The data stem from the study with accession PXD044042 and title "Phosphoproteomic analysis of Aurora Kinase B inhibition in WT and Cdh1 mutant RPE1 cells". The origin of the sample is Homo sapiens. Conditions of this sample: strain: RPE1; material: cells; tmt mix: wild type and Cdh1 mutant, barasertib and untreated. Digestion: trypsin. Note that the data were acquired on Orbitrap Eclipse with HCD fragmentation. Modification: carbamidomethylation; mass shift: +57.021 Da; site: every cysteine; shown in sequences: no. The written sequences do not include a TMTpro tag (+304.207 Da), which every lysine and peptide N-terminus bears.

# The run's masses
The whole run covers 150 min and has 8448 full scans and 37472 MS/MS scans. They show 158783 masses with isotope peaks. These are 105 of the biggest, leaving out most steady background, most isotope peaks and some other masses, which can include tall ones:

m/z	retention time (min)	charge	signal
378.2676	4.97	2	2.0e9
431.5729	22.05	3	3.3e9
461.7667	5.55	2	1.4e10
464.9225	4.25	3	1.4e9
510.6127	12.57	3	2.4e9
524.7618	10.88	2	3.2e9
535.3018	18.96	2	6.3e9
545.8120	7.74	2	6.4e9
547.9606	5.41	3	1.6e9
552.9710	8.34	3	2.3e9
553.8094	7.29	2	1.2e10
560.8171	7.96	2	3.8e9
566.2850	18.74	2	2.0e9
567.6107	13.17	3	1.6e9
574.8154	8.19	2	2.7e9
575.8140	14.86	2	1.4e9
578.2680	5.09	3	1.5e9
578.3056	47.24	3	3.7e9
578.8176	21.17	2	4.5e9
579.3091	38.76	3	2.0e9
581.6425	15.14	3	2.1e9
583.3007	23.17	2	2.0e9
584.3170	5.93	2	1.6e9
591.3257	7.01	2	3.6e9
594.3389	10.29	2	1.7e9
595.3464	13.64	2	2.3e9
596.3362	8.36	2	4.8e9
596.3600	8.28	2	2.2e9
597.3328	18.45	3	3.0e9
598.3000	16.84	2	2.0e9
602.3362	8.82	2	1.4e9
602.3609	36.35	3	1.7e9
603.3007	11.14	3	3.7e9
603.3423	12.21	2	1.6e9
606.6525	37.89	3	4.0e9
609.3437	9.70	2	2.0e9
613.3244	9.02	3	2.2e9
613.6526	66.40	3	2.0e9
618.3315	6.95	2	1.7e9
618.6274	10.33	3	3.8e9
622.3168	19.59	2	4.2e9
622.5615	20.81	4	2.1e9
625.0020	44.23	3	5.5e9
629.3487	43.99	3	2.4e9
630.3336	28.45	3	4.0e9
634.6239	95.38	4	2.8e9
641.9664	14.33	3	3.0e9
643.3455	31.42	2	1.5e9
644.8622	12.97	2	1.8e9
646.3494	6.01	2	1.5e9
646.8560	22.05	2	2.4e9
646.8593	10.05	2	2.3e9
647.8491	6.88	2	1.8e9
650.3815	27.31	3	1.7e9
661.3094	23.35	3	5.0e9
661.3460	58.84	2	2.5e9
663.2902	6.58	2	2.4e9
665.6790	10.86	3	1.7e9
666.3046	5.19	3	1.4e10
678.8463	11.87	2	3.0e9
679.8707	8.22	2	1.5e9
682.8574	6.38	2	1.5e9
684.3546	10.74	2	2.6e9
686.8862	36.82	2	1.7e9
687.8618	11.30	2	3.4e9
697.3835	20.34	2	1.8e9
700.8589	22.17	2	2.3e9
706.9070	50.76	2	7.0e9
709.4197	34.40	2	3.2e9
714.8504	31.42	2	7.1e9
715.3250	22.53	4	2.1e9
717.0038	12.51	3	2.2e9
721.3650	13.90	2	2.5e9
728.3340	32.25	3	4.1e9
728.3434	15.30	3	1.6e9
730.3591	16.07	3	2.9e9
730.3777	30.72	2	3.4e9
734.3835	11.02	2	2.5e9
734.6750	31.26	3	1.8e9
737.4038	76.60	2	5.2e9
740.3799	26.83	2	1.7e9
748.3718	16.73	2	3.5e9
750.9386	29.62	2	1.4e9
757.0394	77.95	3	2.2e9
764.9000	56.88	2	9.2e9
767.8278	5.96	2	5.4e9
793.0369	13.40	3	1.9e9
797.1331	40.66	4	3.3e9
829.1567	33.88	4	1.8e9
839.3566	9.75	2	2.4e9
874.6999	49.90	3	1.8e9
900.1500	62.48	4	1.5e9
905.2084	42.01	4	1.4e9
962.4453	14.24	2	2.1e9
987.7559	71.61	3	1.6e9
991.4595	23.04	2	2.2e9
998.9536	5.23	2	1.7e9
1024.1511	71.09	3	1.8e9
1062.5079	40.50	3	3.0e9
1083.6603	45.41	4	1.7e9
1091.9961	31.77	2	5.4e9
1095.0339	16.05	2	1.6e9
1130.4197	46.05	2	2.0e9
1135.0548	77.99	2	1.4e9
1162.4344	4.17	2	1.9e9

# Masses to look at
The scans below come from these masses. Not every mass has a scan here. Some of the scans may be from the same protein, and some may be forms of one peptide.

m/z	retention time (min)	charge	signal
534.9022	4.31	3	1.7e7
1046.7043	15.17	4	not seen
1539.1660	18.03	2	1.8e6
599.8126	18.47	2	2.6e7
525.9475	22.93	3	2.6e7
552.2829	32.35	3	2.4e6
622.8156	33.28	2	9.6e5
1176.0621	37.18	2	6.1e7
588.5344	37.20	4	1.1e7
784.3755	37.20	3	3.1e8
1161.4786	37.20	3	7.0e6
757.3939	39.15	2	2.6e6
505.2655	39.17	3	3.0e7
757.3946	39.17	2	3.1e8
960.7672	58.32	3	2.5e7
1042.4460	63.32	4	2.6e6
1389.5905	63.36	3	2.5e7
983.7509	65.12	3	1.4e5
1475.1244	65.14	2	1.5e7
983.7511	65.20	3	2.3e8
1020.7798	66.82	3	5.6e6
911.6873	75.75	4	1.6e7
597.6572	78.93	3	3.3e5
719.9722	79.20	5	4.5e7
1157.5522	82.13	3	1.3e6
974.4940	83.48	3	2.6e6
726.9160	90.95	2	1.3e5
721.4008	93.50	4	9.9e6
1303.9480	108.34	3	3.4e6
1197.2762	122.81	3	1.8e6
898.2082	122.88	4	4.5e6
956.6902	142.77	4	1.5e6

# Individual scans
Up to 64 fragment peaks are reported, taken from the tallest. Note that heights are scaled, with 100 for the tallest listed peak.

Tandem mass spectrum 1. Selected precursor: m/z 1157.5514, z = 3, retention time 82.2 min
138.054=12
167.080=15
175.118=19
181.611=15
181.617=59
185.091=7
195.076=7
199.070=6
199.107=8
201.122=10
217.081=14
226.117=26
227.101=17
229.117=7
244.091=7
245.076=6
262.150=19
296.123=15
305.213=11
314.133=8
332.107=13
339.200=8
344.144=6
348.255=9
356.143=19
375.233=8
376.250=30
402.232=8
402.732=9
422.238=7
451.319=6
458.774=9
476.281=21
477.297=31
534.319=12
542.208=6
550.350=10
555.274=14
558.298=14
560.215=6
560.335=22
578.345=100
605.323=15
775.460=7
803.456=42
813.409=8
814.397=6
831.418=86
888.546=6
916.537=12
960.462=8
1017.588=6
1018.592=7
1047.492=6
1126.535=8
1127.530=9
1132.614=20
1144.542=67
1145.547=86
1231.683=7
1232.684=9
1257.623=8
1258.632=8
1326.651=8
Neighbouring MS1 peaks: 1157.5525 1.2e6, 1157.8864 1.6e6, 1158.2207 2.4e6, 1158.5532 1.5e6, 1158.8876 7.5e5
Possible sequences:
- ATTPQLTDVSEDLDQQS[Phospho]LPSEPEETLSR (confidence 80%)
- ATTPQLTDVS[Phospho]EDLDQQSLPSEPEETLSR (confidence 15%)
The doubt is over which residue is modified.
Source protein: Reticulophagy regulator 2 (RETREG2, Q8NC44)
Peak identities for the first candidate:
138.054=12 n/a
167.080=15 int. PS-H2O
175.118=19 y1
181.611=15 n/a
181.617=59 n/a
185.091=7 int. PS
195.076=7 n/a
199.070=6 int. TD-H2O
199.107=8 int. TP
201.122=10 int. LS
217.081=14 int. TD
226.117=26 int. PQ
227.101=17 int. EP
229.117=7 int. DL
244.091=7 int. DQ
245.076=6 int. ED
262.150=19 y2
296.123=15 int. PSE-H2O
305.213=11 cleaved tag
314.133=8 int. PSE
332.107=13 int. SED
339.200=8 int. PQL
344.144=6 int. DLD
348.255=9 a1
356.143=19 int. EPE
375.233=8 y3
376.250=30 b1
402.232=8 n/a
402.732=9 n/a
422.238=7 n/a
451.319=6 n/a
458.774=9 n/a
476.281=21 y4
477.297=31 b2
534.319=12 n/a
542.208=6 n/a
550.350=10 a3
555.274=14 int. PQLTD
558.298=14 n/a
560.215=6 n/a
560.335=22 b3-H2O
578.345=100 b3
605.323=15 y5
775.460=7 a5
803.456=42 b5
813.409=8 y7-H2O
814.397=6 y7-NH3
831.418=86 y7
888.546=6 a6
916.537=12 b6
960.462=8 y8
1017.588=6 b7
1018.592=7 b7 M+1
1047.492=6 y9
1126.535=8 y10-H2O
1127.530=9 y10-H2O M+1
1132.614=20 b8
1144.542=67 y10
1145.547=86 y10 M+1
1231.683=7 b9
1232.684=9 b9 M+1
1257.623=8 y11
1258.632=8 y11 M+1
1326.651=8 y12-H3PO4

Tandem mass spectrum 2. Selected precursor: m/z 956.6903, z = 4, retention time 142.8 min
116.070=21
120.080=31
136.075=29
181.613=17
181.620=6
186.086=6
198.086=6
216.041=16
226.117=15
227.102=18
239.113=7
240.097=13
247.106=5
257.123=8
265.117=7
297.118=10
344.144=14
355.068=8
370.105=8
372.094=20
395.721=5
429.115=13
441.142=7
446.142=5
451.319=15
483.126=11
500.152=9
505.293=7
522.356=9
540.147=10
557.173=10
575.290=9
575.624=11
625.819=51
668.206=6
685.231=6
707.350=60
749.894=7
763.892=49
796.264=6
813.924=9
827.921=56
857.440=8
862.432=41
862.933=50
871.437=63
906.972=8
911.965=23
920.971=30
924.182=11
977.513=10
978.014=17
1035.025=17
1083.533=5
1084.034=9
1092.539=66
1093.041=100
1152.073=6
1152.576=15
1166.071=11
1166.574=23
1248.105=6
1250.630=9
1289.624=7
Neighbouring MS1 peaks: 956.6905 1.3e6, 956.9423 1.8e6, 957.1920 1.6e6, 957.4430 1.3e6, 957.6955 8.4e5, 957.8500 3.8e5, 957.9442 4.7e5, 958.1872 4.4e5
Possible sequences:
- AEERPTFDYLQSVLDDFYTATEGQY[Phospho]QQQP (confidence 45%)
- AEERPTFDYLQSVLDDFY[Phospho]TATEGQYQQQP (confidence 40%)
The doubt is over which residue is modified.
Source protein: Tyrosine-protein kinase Lyn (LYN, P07948)
Peak identities for the first candidate:
116.070=21 y1
120.080=31 Imm-F
136.075=29 Imm-Y
181.613=17 n/a
181.620=6 n/a
186.086=6 int. GQ
198.086=6 n/a
216.041=16 Imm-Y(ph)
226.117=15 y2-H2O
227.102=18 y2-NH3
239.113=7 n/a
240.097=13 n/a
247.106=5 int. YT-H2O
257.123=8 int. QQ
265.117=7 int. YT
297.118=10 n/a
344.144=14 int. LDD
355.068=8 n/a
370.105=8 n/a
372.094=20 int. QY[Phospho]
395.721=5 b4++
429.115=13 int. GQY[Phospho]
441.142=7 n/a
446.142=5 n/a
451.319=15 n/a
483.126=11 n/a
500.152=9 int. QY[Phospho]Q
505.293=7 b2
522.356=9 n/a
540.147=10 n/a
557.173=10 int. GQY[Phospho]Q
575.290=9 n/a
575.624=11 n/a
625.819=51 b8++
668.206=6 n/a
685.231=6 n/a
707.350=60 b9++
749.894=7 n/a
763.892=49 b10++
796.264=6 n/a
813.924=9 n/a
827.921=56 b11++
857.440=8 n/a
862.432=41 b12-H2O++
862.933=50 b12-H2O++ M+1
871.437=63 b12++
906.972=8 n/a
911.965=23 b13-H2O++
920.971=30 b13++
924.182=11 n/a
977.513=10 b14++
978.014=17 b14++ M+1
1035.025=17 b15++
1083.533=5 b16-H2O++
1084.034=9 b16-NH3++
1092.539=66 b16++
1093.041=100 b16++ M+1
1152.073=6 n/a
1152.576=15 n/a
1166.071=11 b17++
1166.574=23 b17++ M+1
1248.105=6 n/a
1250.630=9 b8
1289.624=7 b19-NH3++

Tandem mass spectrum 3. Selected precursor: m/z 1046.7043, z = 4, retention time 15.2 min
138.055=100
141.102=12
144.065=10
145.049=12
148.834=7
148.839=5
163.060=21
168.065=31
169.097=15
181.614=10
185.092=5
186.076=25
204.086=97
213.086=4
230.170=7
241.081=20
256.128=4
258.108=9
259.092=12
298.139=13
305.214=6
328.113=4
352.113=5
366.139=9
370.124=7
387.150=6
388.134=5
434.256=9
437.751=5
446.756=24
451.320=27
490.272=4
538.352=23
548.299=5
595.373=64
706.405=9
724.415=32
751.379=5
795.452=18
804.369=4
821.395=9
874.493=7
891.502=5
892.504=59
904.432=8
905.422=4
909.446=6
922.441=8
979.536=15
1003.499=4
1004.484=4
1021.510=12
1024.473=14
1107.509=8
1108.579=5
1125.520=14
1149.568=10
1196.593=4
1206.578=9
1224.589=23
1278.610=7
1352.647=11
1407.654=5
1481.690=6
Possible sequences: no reliable match

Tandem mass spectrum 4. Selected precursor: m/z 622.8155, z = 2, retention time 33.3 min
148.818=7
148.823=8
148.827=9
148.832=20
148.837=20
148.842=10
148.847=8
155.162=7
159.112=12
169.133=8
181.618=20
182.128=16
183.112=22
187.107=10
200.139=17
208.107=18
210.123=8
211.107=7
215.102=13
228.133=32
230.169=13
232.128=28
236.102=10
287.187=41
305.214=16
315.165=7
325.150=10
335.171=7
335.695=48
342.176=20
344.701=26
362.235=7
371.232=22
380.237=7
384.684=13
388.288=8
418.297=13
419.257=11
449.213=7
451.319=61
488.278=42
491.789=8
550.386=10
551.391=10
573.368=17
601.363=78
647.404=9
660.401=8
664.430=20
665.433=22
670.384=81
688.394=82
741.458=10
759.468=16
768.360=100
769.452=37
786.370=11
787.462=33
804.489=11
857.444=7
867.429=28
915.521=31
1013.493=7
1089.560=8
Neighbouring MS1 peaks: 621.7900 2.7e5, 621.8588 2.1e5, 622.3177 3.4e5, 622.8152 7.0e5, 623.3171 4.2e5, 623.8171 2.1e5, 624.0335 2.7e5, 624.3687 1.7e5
Possible sequences:
- GGS[Phospho]ISVQVN (confidence 99%)
Source protein: Nucleolar and coiled-body phosphoprotein 1 (NOLC1, Q14978)
Peak identities:
148.818=7 n/a
148.823=8 n/a
148.827=9 n/a
148.832=20 n/a
148.837=20 n/a
148.842=10 n/a
148.847=8 n/a
155.162=7 n/a
159.112=12 n/a
169.133=8 n/a
181.618=20 n/a
182.128=16 n/a
183.112=22 n/a
187.107=10 n/a
200.139=17 n/a
208.107=18 n/a
210.123=8 n/a
211.107=7 n/a
215.102=13 y2-NH3
228.133=32 n/a
230.169=13 n/a
232.128=28 y2
236.102=10 n/a
287.187=41 n/a
305.214=16 cleaved tag
315.165=7 int. SVQ
325.150=10 n/a
335.171=7 n/a
335.695=48 n/a
342.176=20 y3-H2O
344.701=26 n/a
362.235=7 b1
371.232=22 n/a
380.237=7 n/a
384.684=13 n/a
388.288=8 n/a
418.297=13 n/a
419.257=11 b2
449.213=7 n/a
451.319=61 n/a
488.278=42 b3-H3PO4
491.789=8 n/a
550.386=10 n/a
551.391=10 n/a
573.368=17 n/a
601.363=78 b4-H3PO4
647.404=9 n/a
660.401=8 n/a
664.430=20 n/a
665.433=22 n/a
670.384=81 n/a
688.394=82 b5-H3PO4
741.458=10 n/a
759.468=16 n/a
768.360=100 b5-H2O
769.452=37 n/a
786.370=11 b5
787.462=33 b6-H3PO4
804.489=11 n/a
857.444=7 n/a
867.429=28 b6-H2O
915.521=31 b7-H3PO4
1013.493=7 b7
1089.560=8 n/a

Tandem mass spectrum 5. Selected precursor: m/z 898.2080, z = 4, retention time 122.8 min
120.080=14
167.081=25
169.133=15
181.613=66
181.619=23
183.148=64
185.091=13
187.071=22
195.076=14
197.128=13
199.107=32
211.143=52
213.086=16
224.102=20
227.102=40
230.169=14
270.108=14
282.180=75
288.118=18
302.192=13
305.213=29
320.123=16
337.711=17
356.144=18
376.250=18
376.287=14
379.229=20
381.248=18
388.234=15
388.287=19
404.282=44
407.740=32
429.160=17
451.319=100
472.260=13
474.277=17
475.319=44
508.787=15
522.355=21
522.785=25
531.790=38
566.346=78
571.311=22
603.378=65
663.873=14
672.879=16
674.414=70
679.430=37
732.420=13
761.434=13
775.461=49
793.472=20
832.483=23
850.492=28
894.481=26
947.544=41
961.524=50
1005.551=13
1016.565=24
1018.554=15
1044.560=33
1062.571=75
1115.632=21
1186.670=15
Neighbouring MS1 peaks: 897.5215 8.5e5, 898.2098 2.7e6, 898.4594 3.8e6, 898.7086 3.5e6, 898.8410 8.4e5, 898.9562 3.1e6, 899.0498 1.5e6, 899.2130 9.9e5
Possible sequences:
- VAQATGETPIAVMGEFGDLNAVS[Phospho]PGNLDK (confidence 99%)
Source protein: Transcription factor RFX3 (RFX3, P48380)
Peak identities:
120.080=14 Imm-F
167.081=25 n/a
169.133=15 n/a
181.613=66 n/a
181.619=23 n/a
183.148=64 int. PI-CO
185.091=13 n/a
187.071=22 int. GE
195.076=14 n/a
197.128=13 n/a
199.107=32 int. TP
211.143=52 int. PI
213.086=16 n/a
224.102=20 n/a
227.102=40 n/a
230.169=14 n/a
270.108=14 int. TGE-H2O
282.180=75 int. PIA
288.118=18 int. TGE
302.192=13 n/a
305.213=29 cleaved tag
320.123=16 int. FGD
337.711=17 n/a
356.144=18 n/a
376.250=18 n/a
376.287=14 a1
379.229=20 n/a
381.248=18 int. PIAV
388.234=15 y4-H2O++
388.287=19 n/a
404.282=44 b1
407.740=32 n/a
429.160=17 n/a
451.319=100 y1
472.260=13 n/a
474.277=17 y6++
475.319=44 b2
508.787=15 y7-H3PO4++
522.355=21 n/a
522.785=25 n/a
531.790=38 n/a
566.346=78 y2
571.311=22 n/a
603.378=65 b3
663.873=14 n/a
672.879=16 n/a
674.414=70 b4
679.430=37 y3
732.420=13 n/a
761.434=13 n/a
775.461=49 b5
793.472=20 y4
832.483=23 b6
850.492=28 y5
894.481=26 n/a
947.544=41 y6
961.524=50 b7
1005.551=13 n/a
1016.565=24 y7-H3PO4
1018.554=15 n/a
1044.560=33 b8-H2O
1062.571=75 b8
1115.632=21 y8-H3PO4
1186.670=15 y9-H3PO4

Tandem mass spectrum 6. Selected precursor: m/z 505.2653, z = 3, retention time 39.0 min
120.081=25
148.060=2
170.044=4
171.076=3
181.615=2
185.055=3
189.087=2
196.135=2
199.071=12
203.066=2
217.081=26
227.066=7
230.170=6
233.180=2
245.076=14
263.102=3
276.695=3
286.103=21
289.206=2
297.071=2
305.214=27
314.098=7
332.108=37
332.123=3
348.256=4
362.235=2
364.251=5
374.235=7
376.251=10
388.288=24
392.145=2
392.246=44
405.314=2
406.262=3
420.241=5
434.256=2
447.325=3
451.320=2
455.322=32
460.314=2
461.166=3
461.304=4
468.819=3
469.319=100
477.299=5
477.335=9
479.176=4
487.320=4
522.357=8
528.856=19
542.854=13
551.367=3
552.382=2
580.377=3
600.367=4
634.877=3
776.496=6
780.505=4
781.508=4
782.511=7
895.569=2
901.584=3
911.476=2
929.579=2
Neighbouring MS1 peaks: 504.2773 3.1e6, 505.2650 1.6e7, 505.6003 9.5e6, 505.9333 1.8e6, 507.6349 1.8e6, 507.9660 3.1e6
Possible sequences:
- SIKFDS[Phospho]E (confidence 99%)
Source protein: Nucleolar and coiled-body phosphoprotein 1 (NOLC1, Q14978)
Peak identities:
120.081=25 Imm-F
148.060=2 y1
170.044=4 n/a
171.076=3 n/a
181.615=2 n/a
185.055=3 n/a
189.087=2 n/a
196.135=2 n/a
199.071=12 n/a
203.066=2 n/a
217.081=26 y2-H3PO4
227.066=7 n/a
230.170=6 n/a
233.180=2 n/a
245.076=14 n/a
263.102=3 int. FD
276.695=3 n/a
286.103=21 n/a
289.206=2 n/a
297.071=2 n/a
305.214=27 cleaved tag
314.098=7 n/a
332.108=37 y3-H3PO4
332.123=3 n/a
348.256=4 n/a
362.235=2 n/a
364.251=5 a1
374.235=7 n/a
376.251=10 n/a
388.288=24 n/a
392.145=2 n/a
392.246=44 b1
405.314=2 n/a
406.262=3 n/a
420.241=5 n/a
434.256=2 n/a
447.325=3 n/a
451.320=2 n/a
455.322=32 n/a
460.314=2 b3-H2O++
461.166=3 n/a
461.304=4 n/a
468.819=3 n/a
469.319=100 b3++
477.299=5 n/a
477.335=9 a2
479.176=4 y4-H3PO4
487.320=4 b2-H2O
522.357=8 n/a
528.856=19 n/a
542.854=13 b4++
551.367=3 n/a
552.382=2 int. KF-CO
580.377=3 int. KF
600.367=4 b5++
634.877=3 b6-H3PO4++
776.496=6 n/a
780.505=4 n/a
781.508=4 n/a
782.511=7 n/a
895.569=2 n/a
901.584=3 n/a
911.476=2 y5-H3PO4
929.579=2 n/a

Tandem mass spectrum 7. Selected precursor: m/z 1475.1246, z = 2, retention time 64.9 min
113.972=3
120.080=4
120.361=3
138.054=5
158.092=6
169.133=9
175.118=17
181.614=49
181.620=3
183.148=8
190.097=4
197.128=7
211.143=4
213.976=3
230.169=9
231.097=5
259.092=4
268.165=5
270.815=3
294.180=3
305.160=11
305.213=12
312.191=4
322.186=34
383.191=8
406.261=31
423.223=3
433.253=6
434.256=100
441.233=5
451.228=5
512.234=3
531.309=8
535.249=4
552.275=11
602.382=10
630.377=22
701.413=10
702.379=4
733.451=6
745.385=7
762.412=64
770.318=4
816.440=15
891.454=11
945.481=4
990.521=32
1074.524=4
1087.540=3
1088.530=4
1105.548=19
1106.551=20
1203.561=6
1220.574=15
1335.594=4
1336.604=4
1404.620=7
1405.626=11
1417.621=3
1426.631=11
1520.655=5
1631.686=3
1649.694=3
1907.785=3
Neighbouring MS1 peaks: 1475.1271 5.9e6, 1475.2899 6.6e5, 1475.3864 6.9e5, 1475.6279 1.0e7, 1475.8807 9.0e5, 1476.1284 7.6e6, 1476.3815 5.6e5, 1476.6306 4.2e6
Possible sequences:
- EPVADEEEEDS[Phospho]DDDVEPITEFR (confidence 99%)
Source protein: Methylosome subunit pICln (CLNS1A, P54105)
Peak identities:
113.972=3 n/a
120.080=4 Imm-F
120.361=3 n/a
138.054=5 n/a
158.092=6 y1-NH3
169.133=9 int. PV-CO
175.118=17 y1
181.614=49 n/a
181.620=3 n/a
183.148=8 int. PI-CO
190.097=4 n/a
197.128=7 int. PV
211.143=4 int. PI
213.976=3 n/a
230.169=9 n/a
231.097=5 int. TE
259.092=4 int. EE
268.165=5 int. PVA
270.815=3 n/a
294.180=3 int. PIT-H2O
305.160=11 y2-NH3
305.213=12 cleaved tag
312.191=4 int. PIT
322.186=34 y2
383.191=8 int. PVAD
406.261=31 a1
423.223=3 n/a
433.253=6 n/a
434.256=100 b1
441.233=5 int. EPIT
451.228=5 y3
512.234=3 int. PVADE
531.309=8 b2
535.249=4 y4-NH3
552.275=11 y4
602.382=10 a3
630.377=22 b3
701.413=10 b4
702.379=4 n/a
733.451=6 n/a
745.385=7 y6-NH3
762.412=64 y6
770.318=4 n/a
816.440=15 b5
891.454=11 y7
945.481=4 b6
990.521=32 y8
1074.524=4 b7
1087.540=3 y9-H2O
1088.530=4 y9-NH3
1105.548=19 y9
1106.551=20 y9 M+1
1203.561=6 b8
1220.574=15 y10
1335.594=4 y11
1336.604=4 y11 M+1
1404.620=7 y12-H3PO4
1405.626=11 y12-H3PO4 M+1
1417.621=3 n/a
1426.631=11 n/a
1520.655=5 n/a
1631.686=3 b12-H3PO4
1649.694=3 n/a
1907.785=3 n/a

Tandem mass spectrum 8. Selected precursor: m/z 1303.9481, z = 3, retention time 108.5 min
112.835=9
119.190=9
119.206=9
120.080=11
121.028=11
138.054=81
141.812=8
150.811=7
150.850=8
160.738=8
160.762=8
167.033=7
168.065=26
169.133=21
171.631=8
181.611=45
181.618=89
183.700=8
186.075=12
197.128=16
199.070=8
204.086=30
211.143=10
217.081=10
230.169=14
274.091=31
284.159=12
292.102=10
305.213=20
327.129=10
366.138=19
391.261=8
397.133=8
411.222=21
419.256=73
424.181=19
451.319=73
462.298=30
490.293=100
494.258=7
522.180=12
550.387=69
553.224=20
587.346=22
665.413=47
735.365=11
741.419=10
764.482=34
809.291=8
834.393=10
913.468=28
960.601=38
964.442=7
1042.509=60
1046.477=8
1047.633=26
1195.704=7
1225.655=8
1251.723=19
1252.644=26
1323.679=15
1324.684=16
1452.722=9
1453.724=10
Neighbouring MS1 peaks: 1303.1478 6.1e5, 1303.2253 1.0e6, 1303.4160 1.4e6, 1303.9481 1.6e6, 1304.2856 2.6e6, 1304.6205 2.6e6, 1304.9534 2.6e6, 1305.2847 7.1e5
Possible sequences:
- NAPPGGDEPLAETES[Phospho]ES[Phospho]EAELAGFSPVVDVK (confidence 50%)
- NAPPGGDEPLAET[Phospho]ESES[Phospho]EAELAGFSPVVDVK (confidence 25%)
- NAPPGGDEPLAET[Phospho]ES[Phospho]ESEAELAGFSPVVDVK (confidence 20%)
The doubt is over which residue is modified.
Source protein: Reticulophagy regulator 2 (RETREG2, Q8NC44)
Peak identities for the first candidate:
112.835=9 n/a
119.190=9 n/a
119.206=9 n/a
120.080=11 Imm-F
121.028=11 n/a
138.054=81 n/a
141.812=8 n/a
150.811=7 n/a
150.850=8 n/a
160.738=8 n/a
160.762=8 n/a
167.033=7 n/a
168.065=26 n/a
169.133=21 int. PV-CO
171.631=8 n/a
181.611=45 n/a
181.618=89 n/a
183.700=8 n/a
186.075=12 n/a
197.128=16 int. PV
199.070=8 n/a
204.086=30 n/a
211.143=10 int. PL
217.081=10 n/a
230.169=14 n/a
274.091=31 n/a
284.159=12 int. SPV
292.102=10 n/a
305.213=20 cleaved tag
327.129=10 int. PGGD
366.138=19 n/a
391.261=8 a1
397.133=8 n/a
411.222=21 int. EPLA
419.256=73 b1
424.181=19 int. PPGGD
451.319=73 y1
462.298=30 a2
490.293=100 b2
494.258=7 n/a
522.180=12 n/a
550.387=69 y2
553.224=20 int. PPGGDE
587.346=22 b3
665.413=47 y3
735.365=11 n/a
741.419=10 b5
764.482=34 y4
809.291=8 n/a
834.393=10 n/a
913.468=28 b7
960.601=38 y6
964.442=7 n/a
1042.509=60 b8
1046.477=8 n/a
1047.633=26 y7
1195.704=7 n/a
1225.655=8 n/a
1251.723=19 y9
1252.644=26 b10
1323.679=15 b11
1324.684=16 b11 M+1
1452.722=9 b12
1453.724=10 b12 M+1

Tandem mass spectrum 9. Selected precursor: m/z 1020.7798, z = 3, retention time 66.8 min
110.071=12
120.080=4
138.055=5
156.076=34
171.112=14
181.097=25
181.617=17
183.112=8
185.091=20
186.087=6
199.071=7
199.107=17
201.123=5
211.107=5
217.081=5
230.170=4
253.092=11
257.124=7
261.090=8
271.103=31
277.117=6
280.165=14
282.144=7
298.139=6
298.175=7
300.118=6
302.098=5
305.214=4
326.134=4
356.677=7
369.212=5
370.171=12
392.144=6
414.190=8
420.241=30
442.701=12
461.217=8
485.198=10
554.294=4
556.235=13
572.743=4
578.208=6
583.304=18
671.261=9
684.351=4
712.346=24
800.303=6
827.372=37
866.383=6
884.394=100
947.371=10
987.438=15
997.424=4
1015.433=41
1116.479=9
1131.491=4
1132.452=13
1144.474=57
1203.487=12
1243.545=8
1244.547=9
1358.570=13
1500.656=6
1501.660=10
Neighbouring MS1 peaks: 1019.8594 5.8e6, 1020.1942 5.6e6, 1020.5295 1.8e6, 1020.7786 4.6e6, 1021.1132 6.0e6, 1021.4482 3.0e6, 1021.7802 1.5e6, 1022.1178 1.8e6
Possible sequences:
- DYEDGMEVDTTPTVAGQFEDADVDH (confidence 99%)
Source protein: Methylosome subunit pICln (CLNS1A, P54105)
Peak identities:
110.071=12 Imm-H
120.080=4 Imm-F
138.055=5 n/a
156.076=34 y1
171.112=14 int. VA
181.097=25 int. TP-H2O
181.617=17 n/a
183.112=8 int. TV-H2O
185.091=20 n/a
186.087=6 int. GQ
199.071=7 int. DT-H2O
199.107=17 int. TP
201.123=5 int. TV
211.107=5 n/a
217.081=5 int. DT
230.170=4 n/a
253.092=11 y2-H2O
257.124=7 int. AGQ
261.090=8 int. ME
271.103=31 y2
277.117=6 int. FE
280.165=14 int. PTV-H2O
282.144=7 n/a
298.139=6 n/a
298.175=7 int. PTV
300.118=6 n/a
302.098=5 int. EDG
305.214=4 cleaved tag
326.134=4 n/a
356.677=7 n/a
369.212=5 int. PTVA
370.171=12 y3
392.144=6 int. FED
414.190=8 n/a
420.241=30 b1
442.701=12 n/a
461.217=8 n/a
485.198=10 y4
554.294=4 int. PTVAGQ
556.235=13 y5
572.743=4 n/a
578.208=6 n/a
583.304=18 b2
671.261=9 y6
684.351=4 a3
712.346=24 b3
800.303=6 y7
827.372=37 b4
866.383=6 b5-H2O
884.394=100 b5
947.371=10 y8
987.438=15 a6
997.424=4 b6-H2O
1015.433=41 b6
1116.479=9 a7
1131.491=4 n/a
1132.452=13 y10
1144.474=57 b7
1203.487=12 y11
1243.545=8 b8
1244.547=9 b8 M+1
1358.570=13 b9
1500.656=6 y14
1501.660=10 y14 M+1

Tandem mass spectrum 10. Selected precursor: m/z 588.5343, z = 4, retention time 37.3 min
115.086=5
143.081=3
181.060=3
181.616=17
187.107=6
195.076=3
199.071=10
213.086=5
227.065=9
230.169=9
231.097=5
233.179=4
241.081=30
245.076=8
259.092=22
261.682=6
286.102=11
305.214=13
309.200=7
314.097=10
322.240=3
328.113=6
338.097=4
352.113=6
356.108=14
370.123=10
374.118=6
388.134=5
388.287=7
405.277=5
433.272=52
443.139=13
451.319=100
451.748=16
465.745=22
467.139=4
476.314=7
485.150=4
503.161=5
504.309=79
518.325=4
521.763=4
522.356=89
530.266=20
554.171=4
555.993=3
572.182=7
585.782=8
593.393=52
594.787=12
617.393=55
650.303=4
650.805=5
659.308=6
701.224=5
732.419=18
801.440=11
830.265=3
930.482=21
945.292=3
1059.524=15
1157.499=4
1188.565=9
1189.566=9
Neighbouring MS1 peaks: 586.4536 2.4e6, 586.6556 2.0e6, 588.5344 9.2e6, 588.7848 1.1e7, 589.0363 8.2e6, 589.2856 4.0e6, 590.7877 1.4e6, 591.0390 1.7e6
Possible sequences:
- QALDS[Phospho]EEEEEDVAAK (confidence 99%)
Source protein: Reticulophagy regulator 2 (RETREG2, Q8NC44)
Peak identities:
115.086=5 int. AA-CO
143.081=3 int. AA
181.060=3 n/a
181.616=17 n/a
187.107=6 n/a
195.076=3 n/a
199.071=10 n/a
213.086=5 n/a
227.065=9 int. ED-H2O
230.169=9 n/a
231.097=5 int. EE-CO
233.179=4 n/a
241.081=30 int. EE-H2O
245.076=8 int. ED
259.092=22 int. EE
261.682=6 y2++
286.102=11 n/a
305.214=13 cleaved tag
309.200=7 n/a
314.097=10 n/a
322.240=3 n/a
328.113=6 n/a
338.097=4 n/a
352.113=6 n/a
356.108=14 int. EED-H2O
370.123=10 int. EEE-H2O
374.118=6 int. EED
388.134=5 int. EEE
388.287=7 n/a
405.277=5 a1
433.272=52 b1
443.139=13 n/a
451.319=100 y1
451.748=16 n/a
465.745=22 n/a
467.139=4 n/a
476.314=7 a2
485.150=4 n/a
503.161=5 int. EEED
504.309=79 b2
518.325=4 n/a
521.763=4 n/a
522.356=89 y2
530.266=20 n/a
554.171=4 n/a
555.993=3 n/a
572.182=7 n/a
585.782=8 n/a
593.393=52 y3
594.787=12 n/a
617.393=55 b3
650.303=4 n/a
650.805=5 n/a
659.308=6 n/a
701.224=5 n/a
732.419=18 b4
801.440=11 b5-H3PO4
830.265=3 n/a
930.482=21 b6-H3PO4
945.292=3 n/a
1059.524=15 b7-H3PO4
1157.499=4 b7
1188.565=9 b8-H3PO4
1189.566=9 b8-H3PO4 M+1

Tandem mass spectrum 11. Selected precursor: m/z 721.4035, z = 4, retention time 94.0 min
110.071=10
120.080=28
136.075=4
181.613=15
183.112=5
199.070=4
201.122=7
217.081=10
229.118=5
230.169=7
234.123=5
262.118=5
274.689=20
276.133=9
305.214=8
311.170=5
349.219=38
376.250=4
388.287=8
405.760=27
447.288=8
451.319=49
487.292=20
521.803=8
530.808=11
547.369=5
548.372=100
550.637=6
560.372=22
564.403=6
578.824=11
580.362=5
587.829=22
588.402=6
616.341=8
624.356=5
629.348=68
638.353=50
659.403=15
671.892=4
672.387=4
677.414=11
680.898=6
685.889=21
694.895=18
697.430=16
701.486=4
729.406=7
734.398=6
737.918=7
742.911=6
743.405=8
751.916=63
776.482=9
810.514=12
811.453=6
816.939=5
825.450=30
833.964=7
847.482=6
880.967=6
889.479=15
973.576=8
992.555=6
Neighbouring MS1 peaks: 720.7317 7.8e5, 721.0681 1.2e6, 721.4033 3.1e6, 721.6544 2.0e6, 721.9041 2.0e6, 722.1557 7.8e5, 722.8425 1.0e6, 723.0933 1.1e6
Possible sequences:
- AALHLYSNTLNFQISEVEPK (confidence 99%)
Source protein: N-alpha-acetyltransferase 10 (NAA10, P41227)
Peak identities:
110.071=10 Imm-H
120.080=28 Imm-F
136.075=4 Imm-Y
181.613=15 n/a
183.112=5 int. IS-H2O
199.070=4 int. SE-H2O
201.122=7 int. IS
217.081=10 int. SE
229.118=5 int. EV
230.169=7 n/a
234.123=5 int. NF-CO
262.118=5 int. NF
274.689=20 y2++
276.133=9 int. FQ
305.214=8 cleaved tag
311.170=5 n/a
349.219=38 b4++
376.250=4 b1
388.287=8 n/a
405.760=27 b5++
447.288=8 b2
451.319=49 y1
487.292=20 b6++
521.803=8 b7-H2O++
530.808=11 b7++
547.369=5 n/a
548.372=100 y2
550.637=6 n/a
560.372=22 b3
564.403=6 n/a
578.824=11 b8-H2O++
580.362=5 n/a
587.829=22 b8++
588.402=6 n/a
616.341=8 n/a
624.356=5 n/a
629.348=68 b9-H2O++
638.353=50 b9++
659.403=15 y3-H2O
671.892=4 n/a
672.387=4 n/a
677.414=11 y3
680.898=6 n/a
685.889=21 b10-H2O++
694.895=18 b10++
697.430=16 b4
701.486=4 n/a
729.406=7 n/a
734.398=6 n/a
737.918=7 n/a
742.911=6 b11-H2O++
743.405=8 b11-NH3++
751.916=63 b11++
776.482=9 y4
810.514=12 b5
811.453=6 n/a
816.939=5 b12-NH3++
825.450=30 b12++
833.964=7 n/a
847.482=6 n/a
880.967=6 b13-NH3++
889.479=15 b13++
973.576=8 b6
992.555=6 y6

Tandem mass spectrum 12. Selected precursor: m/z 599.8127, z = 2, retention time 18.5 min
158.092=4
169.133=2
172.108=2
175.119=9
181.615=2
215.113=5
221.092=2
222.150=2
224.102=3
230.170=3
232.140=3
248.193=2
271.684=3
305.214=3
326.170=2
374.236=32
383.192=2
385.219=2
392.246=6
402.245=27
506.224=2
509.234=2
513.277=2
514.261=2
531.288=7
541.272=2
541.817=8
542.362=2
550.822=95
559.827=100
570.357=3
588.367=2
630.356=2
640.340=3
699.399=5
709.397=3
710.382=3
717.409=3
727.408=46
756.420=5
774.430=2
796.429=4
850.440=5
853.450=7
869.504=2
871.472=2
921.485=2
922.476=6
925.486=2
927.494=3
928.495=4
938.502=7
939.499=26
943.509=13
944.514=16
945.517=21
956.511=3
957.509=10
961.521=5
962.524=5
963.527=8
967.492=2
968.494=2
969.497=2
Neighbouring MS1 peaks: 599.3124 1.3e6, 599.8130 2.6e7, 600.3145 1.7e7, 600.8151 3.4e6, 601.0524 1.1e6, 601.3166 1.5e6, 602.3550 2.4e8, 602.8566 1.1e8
Possible sequences:
- S[Phospho]PVEGLGR (confidence 99%)
Source protein: U5 small nuclear ribonucleoprotein TSSC4 (TSSC4, Q9Y5U2)
Peak identities:
158.092=4 y1-NH3
169.133=2 n/a
172.108=2 n/a
175.119=9 y1
181.615=2 n/a
215.113=5 y2-NH3
221.092=2 n/a
222.150=2 n/a
224.102=3 n/a
230.170=3 n/a
232.140=3 y2
248.193=2 n/a
271.684=3 n/a
305.214=3 cleaved tag
326.170=2 int. PVE
374.236=32 n/a
383.192=2 int. PVEG
385.219=2 y4-NH3
392.246=6 n/a
402.245=27 y4
506.224=2 n/a
509.234=2 n/a
513.277=2 y5-H2O
514.261=2 y5-NH3
531.288=7 y5
541.272=2 a2
541.817=8 n/a
542.362=2 n/a
550.822=95 p-H3PO4++
559.827=100 n/a
570.357=3 b3-H3PO4
588.367=2 n/a
630.356=2 y6
640.340=3 a3
699.399=5 b4-H3PO4
709.397=3 y7-H2O
710.382=3 y7-NH3
717.409=3 n/a
727.408=46 y7
756.420=5 b5-H3PO4
774.430=2 n/a
796.429=4 n/a
850.440=5 n/a
853.450=7 n/a
869.504=2 b6-H3PO4
871.472=2 n/a
921.485=2 n/a
922.476=6 n/a
925.486=2 n/a
927.494=3 n/a
928.495=4 n/a
938.502=7 n/a
939.499=26 n/a
943.509=13 n/a
944.514=16 n/a
945.517=21 n/a
956.511=3 n/a
957.509=10 n/a
961.521=5 n/a
962.524=5 n/a
963.527=8 n/a
967.492=2 n/a
968.494=2 n/a
969.497=2 n/a

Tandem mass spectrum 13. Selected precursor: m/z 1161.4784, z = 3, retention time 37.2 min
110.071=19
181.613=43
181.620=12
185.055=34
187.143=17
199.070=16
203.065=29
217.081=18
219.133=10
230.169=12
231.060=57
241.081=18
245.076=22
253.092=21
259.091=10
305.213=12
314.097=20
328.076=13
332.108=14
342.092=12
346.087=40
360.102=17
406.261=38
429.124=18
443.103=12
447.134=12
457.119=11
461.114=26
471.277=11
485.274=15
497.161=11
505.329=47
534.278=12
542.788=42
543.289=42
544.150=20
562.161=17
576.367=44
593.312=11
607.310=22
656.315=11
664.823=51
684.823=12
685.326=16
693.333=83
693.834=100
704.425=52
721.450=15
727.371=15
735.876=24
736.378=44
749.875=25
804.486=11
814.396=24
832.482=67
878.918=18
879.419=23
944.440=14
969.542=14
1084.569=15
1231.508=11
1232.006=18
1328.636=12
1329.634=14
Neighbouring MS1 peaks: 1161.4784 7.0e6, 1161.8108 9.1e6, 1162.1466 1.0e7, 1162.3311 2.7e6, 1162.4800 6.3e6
Possible sequences:
- TVAQQHDEDGIEEEDDDDDEIDDDDTIS (confidence 99%)
Source protein: Transportin-1 (TNPO1, Q92973)
Peak identities:
110.071=19 Imm-H
181.613=43 n/a
181.620=12 n/a
185.055=34 n/a
187.143=17 n/a
199.070=16 int. DT-H2O
203.065=29 int. DD-CO
217.081=18 int. DT
219.133=10 y2
230.169=12 n/a
231.060=57 int. DD
241.081=18 int. EE-H2O
245.076=22 int. DE
253.092=21 int. HD
259.091=10 int. EE
305.213=12 cleaved tag
314.097=20 int. DDT-H2O
328.076=13 n/a
332.108=14 int. DDT
342.092=12 int. DED-H2O
346.087=40 int. DDD
360.102=17 int. DED
406.261=38 b1
429.124=18 n/a
443.103=12 n/a
447.134=12 int. DDDT
457.119=11 n/a
461.114=26 int. DDDD
471.277=11 n/a
485.274=15 b6++
497.161=11 int. HDED
505.329=47 b2
534.278=12 b7-NH3++
542.788=42 b7++
543.289=42 b7++ M+1
544.150=20 n/a
562.161=17 n/a
576.367=44 b3
593.312=11 n/a
607.310=22 b8++
656.315=11 b9-NH3++
664.823=51 b9++
684.823=12 b10-NH3++
685.326=16 b10-NH3++ M+1
693.333=83 b10++
693.834=100 b10++ M+1
704.425=52 b4
721.450=15 n/a
727.371=15 n/a
735.876=24 n/a
736.378=44 n/a
749.875=25 b11++
804.486=11 a5
814.396=24 b12++
832.482=67 b5
878.918=18 b13++
879.419=23 b13++ M+1
944.440=14 n/a
969.542=14 b6
1084.569=15 b7
1231.508=11 n/a
1232.006=18 n/a
1328.636=12 b9
1329.634=14 b9 M+1

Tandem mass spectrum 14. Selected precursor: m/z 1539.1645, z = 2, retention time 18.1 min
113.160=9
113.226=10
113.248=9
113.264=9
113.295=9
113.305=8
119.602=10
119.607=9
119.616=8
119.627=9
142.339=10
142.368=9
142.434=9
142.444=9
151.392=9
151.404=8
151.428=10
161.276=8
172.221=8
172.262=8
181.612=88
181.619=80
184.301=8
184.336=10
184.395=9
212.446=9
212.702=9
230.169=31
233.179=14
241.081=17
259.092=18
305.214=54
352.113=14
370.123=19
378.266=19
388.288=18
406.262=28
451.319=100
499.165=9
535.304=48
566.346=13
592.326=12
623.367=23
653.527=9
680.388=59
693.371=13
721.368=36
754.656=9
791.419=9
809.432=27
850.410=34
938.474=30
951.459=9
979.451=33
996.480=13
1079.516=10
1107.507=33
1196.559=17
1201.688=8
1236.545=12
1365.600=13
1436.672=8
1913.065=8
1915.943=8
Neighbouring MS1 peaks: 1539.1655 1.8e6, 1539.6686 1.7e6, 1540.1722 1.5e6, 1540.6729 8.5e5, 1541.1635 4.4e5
Possible sequences:
- TEGEEEQEEEEEEEEEEGGDK (confidence 99%)
Source protein: Protein canopy homolog 4 (CNPY4, Q8N129)
Peak identities:
113.160=9 n/a
113.226=10 n/a
113.248=9 n/a
113.264=9 n/a
113.295=9 n/a
113.305=8 n/a
119.602=10 n/a
119.607=9 n/a
119.616=8 n/a
119.627=9 n/a
142.339=10 n/a
142.368=9 n/a
142.434=9 n/a
142.444=9 n/a
151.392=9 n/a
151.404=8 n/a
151.428=10 n/a
161.276=8 n/a
172.221=8 n/a
172.262=8 n/a
181.612=88 n/a
181.619=80 n/a
184.301=8 n/a
184.336=10 n/a
184.395=9 n/a
212.446=9 n/a
212.702=9 n/a
230.169=31 n/a
233.179=14 n/a
241.081=17 int. EE-H2O
259.092=18 int. EE
305.214=54 cleaved tag
352.113=14 n/a
370.123=19 n/a
378.266=19 a1
388.288=18 n/a
406.262=28 b1
451.319=100 y1
499.165=9 n/a
535.304=48 b2
566.346=13 y2
592.326=12 b3
623.367=23 y3
653.527=9 n/a
680.388=59 y4
693.371=13 a4
721.368=36 b4
754.656=9 n/a
791.419=9 y5-H2O
809.432=27 y5
850.410=34 b5
938.474=30 y6
951.459=9 a6
979.451=33 b6
996.480=13 n/a
1079.516=10 a7
1107.507=33 b7
1196.559=17 y8
1201.688=8 n/a
1236.545=12 b8
1365.600=13 b9
1436.672=8 n/a
1913.065=8 n/a
1915.943=8 n/a

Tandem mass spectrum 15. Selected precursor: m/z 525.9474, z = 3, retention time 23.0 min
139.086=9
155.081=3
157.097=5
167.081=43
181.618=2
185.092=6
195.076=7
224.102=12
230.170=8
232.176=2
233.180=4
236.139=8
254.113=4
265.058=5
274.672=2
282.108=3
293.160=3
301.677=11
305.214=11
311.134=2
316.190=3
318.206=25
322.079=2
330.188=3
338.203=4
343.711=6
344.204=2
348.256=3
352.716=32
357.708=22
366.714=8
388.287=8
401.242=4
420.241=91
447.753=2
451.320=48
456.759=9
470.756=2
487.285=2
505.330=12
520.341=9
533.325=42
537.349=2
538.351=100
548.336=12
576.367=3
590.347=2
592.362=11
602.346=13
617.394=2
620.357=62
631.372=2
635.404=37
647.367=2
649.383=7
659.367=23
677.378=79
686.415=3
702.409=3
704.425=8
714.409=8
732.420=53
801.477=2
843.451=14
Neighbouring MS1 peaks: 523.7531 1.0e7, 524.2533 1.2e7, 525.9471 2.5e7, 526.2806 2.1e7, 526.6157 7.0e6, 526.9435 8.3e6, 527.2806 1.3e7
Possible sequences:
- DISGPS[Phospho]PSK (confidence 99%)
Source protein: Methylthioribulose-1-phosphate dehydratase (APIP, Q96GX9)
Peak identities:
139.086=9 n/a
155.081=3 int. GP
157.097=5 int. PS-CO
167.081=43 int. PS-H2O
181.618=2 n/a
185.092=6 int. PS
195.076=7 n/a
224.102=12 n/a
230.170=8 n/a
232.176=2 n/a
233.180=4 n/a
236.139=8 n/a
254.113=4 n/a
265.058=5 int. PS[Phospho]
274.672=2 n/a
282.108=3 n/a
293.160=3 n/a
301.677=11 n/a
305.214=11 cleaved tag
311.134=2 n/a
316.190=3 n/a
318.206=25 y3++
322.079=2 int. GPS[Phospho]
330.188=3 n/a
338.203=4 n/a
343.711=6 n/a
344.204=2 n/a
348.256=3 n/a
352.716=32 y4-H3PO4++
357.708=22 n/a
366.714=8 n/a
388.287=8 n/a
401.242=4 y5-H3PO4++
420.241=91 b1
447.753=2 n/a
451.320=48 y1
456.759=9 n/a
470.756=2 n/a
487.285=2 n/a
505.330=12 a2
520.341=9 y2-H2O
533.325=42 b2
537.349=2 n/a
538.351=100 y2
548.336=12 n/a
576.367=3 n/a
590.347=2 n/a
592.362=11 a3
602.346=13 b3-H2O
617.394=2 y3-H2O
620.357=62 b3
631.372=2 n/a
635.404=37 y3
647.367=2 n/a
649.383=7 a4
659.367=23 b4-H2O
677.378=79 b4
686.415=3 n/a
702.409=3 n/a
704.425=8 y4-H3PO4
714.409=8 n/a
732.420=53 n/a
801.477=2 y5-H3PO4
843.451=14 b6-H3PO4

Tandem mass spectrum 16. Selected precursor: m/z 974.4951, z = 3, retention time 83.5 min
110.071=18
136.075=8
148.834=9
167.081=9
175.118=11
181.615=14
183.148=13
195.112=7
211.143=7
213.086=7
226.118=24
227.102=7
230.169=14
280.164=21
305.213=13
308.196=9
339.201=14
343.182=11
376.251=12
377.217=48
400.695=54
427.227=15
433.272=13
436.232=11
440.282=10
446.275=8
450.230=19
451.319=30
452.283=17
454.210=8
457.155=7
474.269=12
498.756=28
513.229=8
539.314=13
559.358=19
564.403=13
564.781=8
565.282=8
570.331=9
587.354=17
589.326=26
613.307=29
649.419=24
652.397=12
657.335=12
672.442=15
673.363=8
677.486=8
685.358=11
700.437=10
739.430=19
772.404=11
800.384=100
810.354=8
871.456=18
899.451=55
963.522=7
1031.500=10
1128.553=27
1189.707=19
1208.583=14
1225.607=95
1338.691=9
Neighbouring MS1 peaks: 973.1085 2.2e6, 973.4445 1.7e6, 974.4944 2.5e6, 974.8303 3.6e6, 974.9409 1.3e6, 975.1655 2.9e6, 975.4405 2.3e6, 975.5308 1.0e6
Possible sequences:
- AGHDDVPPLS[Phospho]PLLPPMQNNQIQR (confidence 99%)
Source protein: Suppressor of cytokine signaling 6 (SOCS6, O14544)
Peak identities:
110.071=18 Imm-H
136.075=8 n/a
148.834=9 n/a
167.081=9 n/a
175.118=11 y1
181.615=14 n/a
183.148=13 int. PL-CO
195.112=7 int. PP
211.143=7 int. PL
213.086=7 n/a
226.118=24 n/a
227.102=7 n/a
230.169=14 n/a
280.164=21 n/a
305.213=13 cleaved tag
308.196=9 int. PPL
339.201=14 n/a
343.182=11 b4++
376.251=12 b1
377.217=48 n/a
400.695=54 b5++
427.227=15 n/a
433.272=13 b2
436.232=11 n/a
440.282=10 n/a
446.275=8 n/a
450.230=19 b6++
451.319=30 n/a
452.283=17 n/a
454.210=8 int. PPMQ
457.155=7 n/a
474.269=12 n/a
498.756=28 b7++
513.229=8 n/a
539.314=13 n/a
559.358=19 n/a
564.403=13 n/a
564.781=8 y9++
565.282=8 y9++ M+1
570.331=9 b3
587.354=17 n/a
589.326=26 n/a
613.307=29 y10++
649.419=24 n/a
652.397=12 n/a
657.335=12 n/a
672.442=15 n/a
673.363=8 n/a
677.486=8 n/a
685.358=11 b4
700.437=10 n/a
739.430=19 n/a
772.404=11 y6
800.384=100 b5
810.354=8 n/a
871.456=18 a6
899.451=55 b6
963.522=7 n/a
1031.500=10 y8
1128.553=27 y9
1189.707=19 n/a
1208.583=14 y10-NH3
1225.607=95 y10
1338.691=9 y11

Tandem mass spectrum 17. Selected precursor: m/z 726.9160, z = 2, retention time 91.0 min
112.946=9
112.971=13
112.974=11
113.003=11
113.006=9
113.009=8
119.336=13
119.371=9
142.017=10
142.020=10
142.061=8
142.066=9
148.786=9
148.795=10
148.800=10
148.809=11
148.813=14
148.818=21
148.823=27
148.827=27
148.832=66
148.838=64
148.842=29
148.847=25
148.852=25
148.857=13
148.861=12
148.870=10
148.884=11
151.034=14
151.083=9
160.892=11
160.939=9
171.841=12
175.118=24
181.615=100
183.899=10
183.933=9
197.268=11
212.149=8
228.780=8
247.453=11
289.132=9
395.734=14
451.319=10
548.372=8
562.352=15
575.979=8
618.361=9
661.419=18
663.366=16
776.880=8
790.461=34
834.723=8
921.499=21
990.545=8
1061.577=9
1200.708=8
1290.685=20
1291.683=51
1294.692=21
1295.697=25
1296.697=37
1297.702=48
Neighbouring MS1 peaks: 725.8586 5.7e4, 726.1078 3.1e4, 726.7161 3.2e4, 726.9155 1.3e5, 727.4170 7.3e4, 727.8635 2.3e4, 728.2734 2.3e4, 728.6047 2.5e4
Possible sequences:
- SAVVEMLIMR (confidence 90%)
Source protein: Scaffold protein ILK (ILK, Q13418)
Peak identities:
112.946=9 n/a
112.971=13 n/a
112.974=11 n/a
113.003=11 n/a
113.006=9 n/a
113.009=8 n/a
119.336=13 n/a
119.371=9 n/a
142.017=10 n/a
142.020=10 n/a
142.061=8 n/a
142.066=9 n/a
148.786=9 n/a
148.795=10 n/a
148.800=10 n/a
148.809=11 n/a
148.813=14 n/a
148.818=21 n/a
148.823=27 n/a
148.827=27 n/a
148.832=66 n/a
148.838=64 n/a
148.842=29 n/a
148.847=25 n/a
148.852=25 n/a
148.857=13 n/a
148.861=12 n/a
148.870=10 n/a
148.884=11 n/a
151.034=14 n/a
151.083=9 n/a
160.892=11 n/a
160.939=9 n/a
171.841=12 n/a
175.118=24 y1
181.615=100 n/a
183.899=10 n/a
183.933=9 n/a
197.268=11 n/a
212.149=8 n/a
228.780=8 n/a
247.453=11 n/a
289.132=9 y2-NH3
395.734=14 n/a
451.319=10 n/a
548.372=8 n/a
562.352=15 b3
575.979=8 n/a
618.361=9 n/a
661.419=18 b4
663.366=16 y5
776.880=8 n/a
790.461=34 b5
834.723=8 n/a
921.499=21 b6
990.545=8 y8
1061.577=9 y9
1200.708=8 n/a
1290.685=20 n/a
1291.683=51 n/a
1294.692=21 n/a
1295.697=25 n/a
1296.697=37 n/a
1297.702=48 n/a

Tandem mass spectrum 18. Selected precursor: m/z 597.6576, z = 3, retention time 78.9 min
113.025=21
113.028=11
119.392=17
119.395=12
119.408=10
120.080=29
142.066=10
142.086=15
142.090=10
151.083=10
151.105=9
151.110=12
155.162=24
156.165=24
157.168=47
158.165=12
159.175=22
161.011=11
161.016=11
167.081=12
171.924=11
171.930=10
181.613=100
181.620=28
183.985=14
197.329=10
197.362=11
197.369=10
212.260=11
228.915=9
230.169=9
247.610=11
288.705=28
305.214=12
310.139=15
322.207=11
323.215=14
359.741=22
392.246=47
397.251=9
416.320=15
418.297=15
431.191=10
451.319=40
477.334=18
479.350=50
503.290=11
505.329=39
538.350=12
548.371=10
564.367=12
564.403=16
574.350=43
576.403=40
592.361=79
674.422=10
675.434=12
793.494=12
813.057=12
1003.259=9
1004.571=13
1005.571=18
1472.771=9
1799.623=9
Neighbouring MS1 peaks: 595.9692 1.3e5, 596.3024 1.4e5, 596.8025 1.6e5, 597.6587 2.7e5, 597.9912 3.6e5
Possible sequences: no confident match

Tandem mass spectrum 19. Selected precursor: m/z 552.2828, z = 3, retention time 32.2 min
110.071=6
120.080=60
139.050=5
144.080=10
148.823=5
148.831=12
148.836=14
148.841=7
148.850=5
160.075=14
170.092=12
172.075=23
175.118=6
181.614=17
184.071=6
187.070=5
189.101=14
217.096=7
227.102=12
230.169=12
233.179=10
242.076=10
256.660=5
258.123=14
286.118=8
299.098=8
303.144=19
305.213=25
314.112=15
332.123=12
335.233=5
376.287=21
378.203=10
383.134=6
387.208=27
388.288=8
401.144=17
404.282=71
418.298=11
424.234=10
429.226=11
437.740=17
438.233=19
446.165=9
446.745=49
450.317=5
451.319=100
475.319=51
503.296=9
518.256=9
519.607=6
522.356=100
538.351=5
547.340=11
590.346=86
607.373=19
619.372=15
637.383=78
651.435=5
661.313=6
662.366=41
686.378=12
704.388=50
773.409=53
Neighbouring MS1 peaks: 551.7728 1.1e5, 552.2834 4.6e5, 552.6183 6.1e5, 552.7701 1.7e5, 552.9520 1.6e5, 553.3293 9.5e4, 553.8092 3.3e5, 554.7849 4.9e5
Possible sequences:
- VADNS[Phospho]FDAK (confidence 99%)
Source protein: Nucleolar and coiled-body phosphoprotein 1 (NOLC1, Q14978)
Peak identities:
110.071=6 n/a
120.080=60 Imm-F
139.050=5 n/a
144.080=10 n/a
148.823=5 n/a
148.831=12 n/a
148.836=14 n/a
148.841=7 n/a
148.850=5 n/a
160.075=14 n/a
170.092=12 n/a
172.075=23 n/a
175.118=6 n/a
181.614=17 n/a
184.071=6 n/a
187.070=5 int. AD
189.101=14 n/a
217.096=7 n/a
227.102=12 n/a
230.169=12 n/a
233.179=10 n/a
242.076=10 n/a
256.660=5 n/a
258.123=14 n/a
286.118=8 n/a
299.098=8 n/a
303.144=19 n/a
305.213=25 cleaved tag
314.112=15 n/a
332.123=12 n/a
335.233=5 n/a
376.287=21 a1
378.203=10 n/a
383.134=6 n/a
387.208=27 n/a
388.288=8 n/a
401.144=17 n/a
404.282=71 b1
418.298=11 n/a
424.234=10 n/a
429.226=11 n/a
437.740=17 n/a
438.233=19 n/a
446.165=9 n/a
446.745=49 n/a
450.317=5 n/a
451.319=100 y1
475.319=51 b2
503.296=9 n/a
518.256=9 n/a
519.607=6 n/a
522.356=100 y2
538.351=5 n/a
547.340=11 n/a
590.346=86 b3
607.373=19 n/a
619.372=15 y3-H2O
637.383=78 y3
651.435=5 n/a
661.313=6 n/a
662.366=41 n/a
686.378=12 b4-H2O
704.388=50 b4
773.409=53 b5-H3PO4

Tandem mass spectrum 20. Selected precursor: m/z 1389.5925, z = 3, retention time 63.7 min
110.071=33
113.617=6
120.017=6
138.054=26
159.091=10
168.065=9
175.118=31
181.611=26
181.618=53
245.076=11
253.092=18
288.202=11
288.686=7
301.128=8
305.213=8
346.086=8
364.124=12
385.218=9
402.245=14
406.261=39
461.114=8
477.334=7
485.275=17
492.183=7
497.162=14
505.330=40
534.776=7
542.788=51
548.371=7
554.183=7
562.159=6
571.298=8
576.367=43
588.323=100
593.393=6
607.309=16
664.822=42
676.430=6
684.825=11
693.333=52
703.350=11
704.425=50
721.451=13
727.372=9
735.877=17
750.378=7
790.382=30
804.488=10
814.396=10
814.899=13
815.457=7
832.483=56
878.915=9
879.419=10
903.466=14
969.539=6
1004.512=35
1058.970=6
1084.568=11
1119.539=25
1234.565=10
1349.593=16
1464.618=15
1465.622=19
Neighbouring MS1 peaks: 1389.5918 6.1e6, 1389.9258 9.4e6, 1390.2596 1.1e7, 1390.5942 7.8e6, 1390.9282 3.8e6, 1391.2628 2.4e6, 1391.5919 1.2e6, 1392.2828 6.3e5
Relative to scan 13, the neutral mass is about 684.34 Da heavier. Shared peaks include scan 13's b6++, b7, b7++, b8++, b9++, b10++, b12++ and b13++. Shifted by that mass: that scan's y2 to 903.466 (y7 here).
Possible sequences:
- TVAQQHDEDGIEEEDDDDDEIDDDDTISDWNLR (confidence 99%)
Source protein: Transportin-1 (TNPO1, Q92973)
Peak identities:
110.071=33 Imm-H
113.617=6 n/a
120.017=6 n/a
138.054=26 n/a
159.091=10 Imm-W
168.065=9 n/a
175.118=31 y1
181.611=26 n/a
181.618=53 n/a
245.076=11 int. DE
253.092=18 int. HD
288.202=11 y2
288.686=7 n/a
301.128=8 int. WN
305.213=8 cleaved tag
346.086=8 int. DDD
364.124=12 n/a
385.218=9 y3-NH3
402.245=14 y3
406.261=39 b1
461.114=8 int. DDDD
477.334=7 a2
485.275=17 b6++
492.183=7 n/a
497.162=14 int. HDED
505.330=40 b2
534.776=7 n/a
542.788=51 b7++
548.371=7 a3
554.183=7 n/a
562.159=6 n/a
571.298=8 y4-NH3
576.367=43 b3
588.323=100 y4
593.393=6 n/a
607.309=16 b8++
664.822=42 b9++
676.430=6 a4
684.825=11 b10-NH3++
693.333=52 b10++
703.350=11 y5
704.425=50 b4
721.451=13 n/a
727.372=9 n/a
735.877=17 n/a
750.378=7 n/a
790.382=30 y6
804.488=10 a5
814.396=10 b12++
814.899=13 b12++ M+1
815.457=7 b5-NH3
832.483=56 b5
878.915=9 b13++
879.419=10 b13++ M+1
903.466=14 y7
969.539=6 b6
1004.512=35 y8
1058.970=6 n/a
1084.568=11 b7
1119.539=25 y9
1234.565=10 y10
1349.593=16 y11
1464.618=15 y12
1465.622=19 y12 M+1

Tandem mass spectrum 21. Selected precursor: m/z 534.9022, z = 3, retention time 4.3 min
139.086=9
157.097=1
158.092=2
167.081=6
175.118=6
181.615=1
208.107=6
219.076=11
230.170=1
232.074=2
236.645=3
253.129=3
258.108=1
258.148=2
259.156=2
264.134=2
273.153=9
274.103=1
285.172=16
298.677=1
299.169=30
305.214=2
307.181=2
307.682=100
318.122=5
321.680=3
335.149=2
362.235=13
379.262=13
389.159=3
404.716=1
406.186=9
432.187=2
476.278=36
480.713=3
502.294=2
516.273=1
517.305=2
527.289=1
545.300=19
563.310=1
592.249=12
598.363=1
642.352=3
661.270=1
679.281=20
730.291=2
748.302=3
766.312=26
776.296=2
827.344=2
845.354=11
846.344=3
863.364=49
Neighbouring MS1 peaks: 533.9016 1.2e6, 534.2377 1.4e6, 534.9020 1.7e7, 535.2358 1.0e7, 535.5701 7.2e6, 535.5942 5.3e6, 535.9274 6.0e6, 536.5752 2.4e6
Possible sequences:
- GNS[Phospho]PPSSGEACR (confidence 99%)
Source protein: N-alpha-acetyltransferase 10 (NAA10, P41227)
Peak identities:
139.086=9 n/a
157.097=1 n/a
158.092=2 y1-NH3
167.081=6 n/a
175.118=6 y1
181.615=1 n/a
208.107=6 n/a
219.076=11 n/a
230.170=1 n/a
232.074=2 int. AC
236.645=3 n/a
253.129=3 n/a
258.108=1 int. GEA
258.148=2 n/a
259.156=2 n/a
264.134=2 n/a
273.153=9 n/a
274.103=1 int. SGE
285.172=16 n/a
298.677=1 n/a
299.169=30 n/a
305.214=2 cleaved tag
307.181=2 n/a
307.682=100 n/a
318.122=5 y2-NH3
321.680=3 n/a
335.149=2 y2
362.235=13 b1
379.262=13 n/a
389.159=3 y3-NH3
404.716=1 n/a
406.186=9 y3
432.187=2 y8++
476.278=36 b2
480.713=3 y9++
502.294=2 n/a
516.273=1 n/a
517.305=2 n/a
527.289=1 n/a
545.300=19 b3-H3PO4
563.310=1 n/a
592.249=12 y5
598.363=1 n/a
642.352=3 b4-H3PO4
661.270=1 y6-H2O
679.281=20 y6
730.291=2 n/a
748.302=3 y7-H2O
766.312=26 y7
776.296=2 n/a
827.344=2 n/a
845.354=11 y8-H2O
846.344=3 y8-NH3
863.364=49 y8

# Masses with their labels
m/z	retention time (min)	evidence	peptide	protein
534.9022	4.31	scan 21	GNS[Phospho]PPSSGEACR	NAA10
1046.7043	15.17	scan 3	unknown	-
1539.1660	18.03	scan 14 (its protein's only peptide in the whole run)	TEGEEEQEEEEEEEEEEGGDK	CNPY4 (rests on one peptide)
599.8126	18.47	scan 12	S[Phospho]PVEGLGR	TSSC4
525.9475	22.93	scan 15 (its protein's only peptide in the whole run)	DISGPS[Phospho]PSK	APIP (rests on one peptide)
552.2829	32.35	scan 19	VADNS[Phospho]FDAK	NOLC1
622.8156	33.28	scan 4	GGS[Phospho]ISVQVN	NOLC1
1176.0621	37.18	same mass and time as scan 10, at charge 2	QALDS[Phospho]EEEEEDVAAK	RETREG2
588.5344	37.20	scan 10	QALDS[Phospho]EEEEEDVAAK	RETREG2
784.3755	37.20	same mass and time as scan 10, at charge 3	QALDS[Phospho]EEEEEDVAAK	RETREG2
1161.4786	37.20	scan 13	TVAQQHDEDGIEEEDDDDDEIDDDDTIS	TNPO1
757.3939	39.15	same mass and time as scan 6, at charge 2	SIKFDS[Phospho]E	NOLC1
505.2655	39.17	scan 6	SIKFDS[Phospho]E	NOLC1
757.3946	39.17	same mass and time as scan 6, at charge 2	SIKFDS[Phospho]E	NOLC1
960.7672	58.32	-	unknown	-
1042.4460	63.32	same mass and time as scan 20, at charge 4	TVAQQHDEDGIEEEDDDDDEIDDDDTISDWNLR	TNPO1
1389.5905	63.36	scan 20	TVAQQHDEDGIEEEDDDDDEIDDDDTISDWNLR	TNPO1
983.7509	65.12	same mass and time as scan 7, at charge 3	EPVADEEEEDS[Phospho]DDDVEPITEFR	CLNS1A
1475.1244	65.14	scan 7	EPVADEEEEDS[Phospho]DDDVEPITEFR	CLNS1A
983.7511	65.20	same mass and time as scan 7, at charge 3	EPVADEEEEDS[Phospho]DDDVEPITEFR	CLNS1A
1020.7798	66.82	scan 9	DYEDGMEVDTTPTVAGQFEDADVDH	CLNS1A
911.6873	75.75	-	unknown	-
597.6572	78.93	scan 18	unknown	-
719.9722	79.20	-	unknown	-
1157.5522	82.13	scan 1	ATTPQLTDVSEDLDQQS[Phospho]LPSEPEETLSR (site uncertain)	RETREG2
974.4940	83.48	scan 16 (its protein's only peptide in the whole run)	AGHDDVPPLS[Phospho]PLLPPMQNNQIQR	SOCS6 (rests on one peptide)
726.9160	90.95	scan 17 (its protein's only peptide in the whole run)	SAVVEMLIMR	ILK (rests on one peptide)
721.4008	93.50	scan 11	AALHLYSNTLNFQISEVEPK	NAA10
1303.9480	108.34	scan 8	NAPPGGDEPLAETES[Phospho]ES[Phospho]EAELAGFSPVVDVK (site uncertain)	RETREG2
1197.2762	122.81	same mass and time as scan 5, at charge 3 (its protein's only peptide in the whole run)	VAQATGETPIAVMGEFGDLNAVS[Phospho]PGNLDK	RFX3 (rests on one peptide)
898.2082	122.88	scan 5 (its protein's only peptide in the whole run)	VAQATGETPIAVMGEFGDLNAVS[Phospho]PGNLDK	RFX3 (rests on one peptide)
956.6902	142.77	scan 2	AEERPTFDYLQSVLDDFYTATEGQY[Phospho]QQQP (site uncertain)	LYN

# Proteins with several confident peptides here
- Scans 1, 8 and 10: 3 peptides of Reticulophagy regulator 2 (RETREG2, Q8NC44). These scans cover residues 267-297, 328-355 and 381-395 of its 543 residues.
- Scans 4, 6 and 19: 3 peptides of Nucleolar and coiled-body phosphoprotein 1 (NOLC1, Q14978). These scans cover residues 639-647 and 684-699 of its 699 residues.
- Scans 7 and 9: 2 peptides of Methylosome subunit pICln (CLNS1A, P54105). These scans cover residues 92-113 and 213-237 of its 237 residues.
- Scans 11 and 21: 2 peptides of N-alpha-acetyltransferase 10 (NAA10, P41227). These scans cover residues 117-136 and 184-195 of its 235 residues.
- Scans 13 and 20: 2 peptides of Transportin-1 (TNPO1, Q92973). These scans cover residues 352-384 of its 898 residues.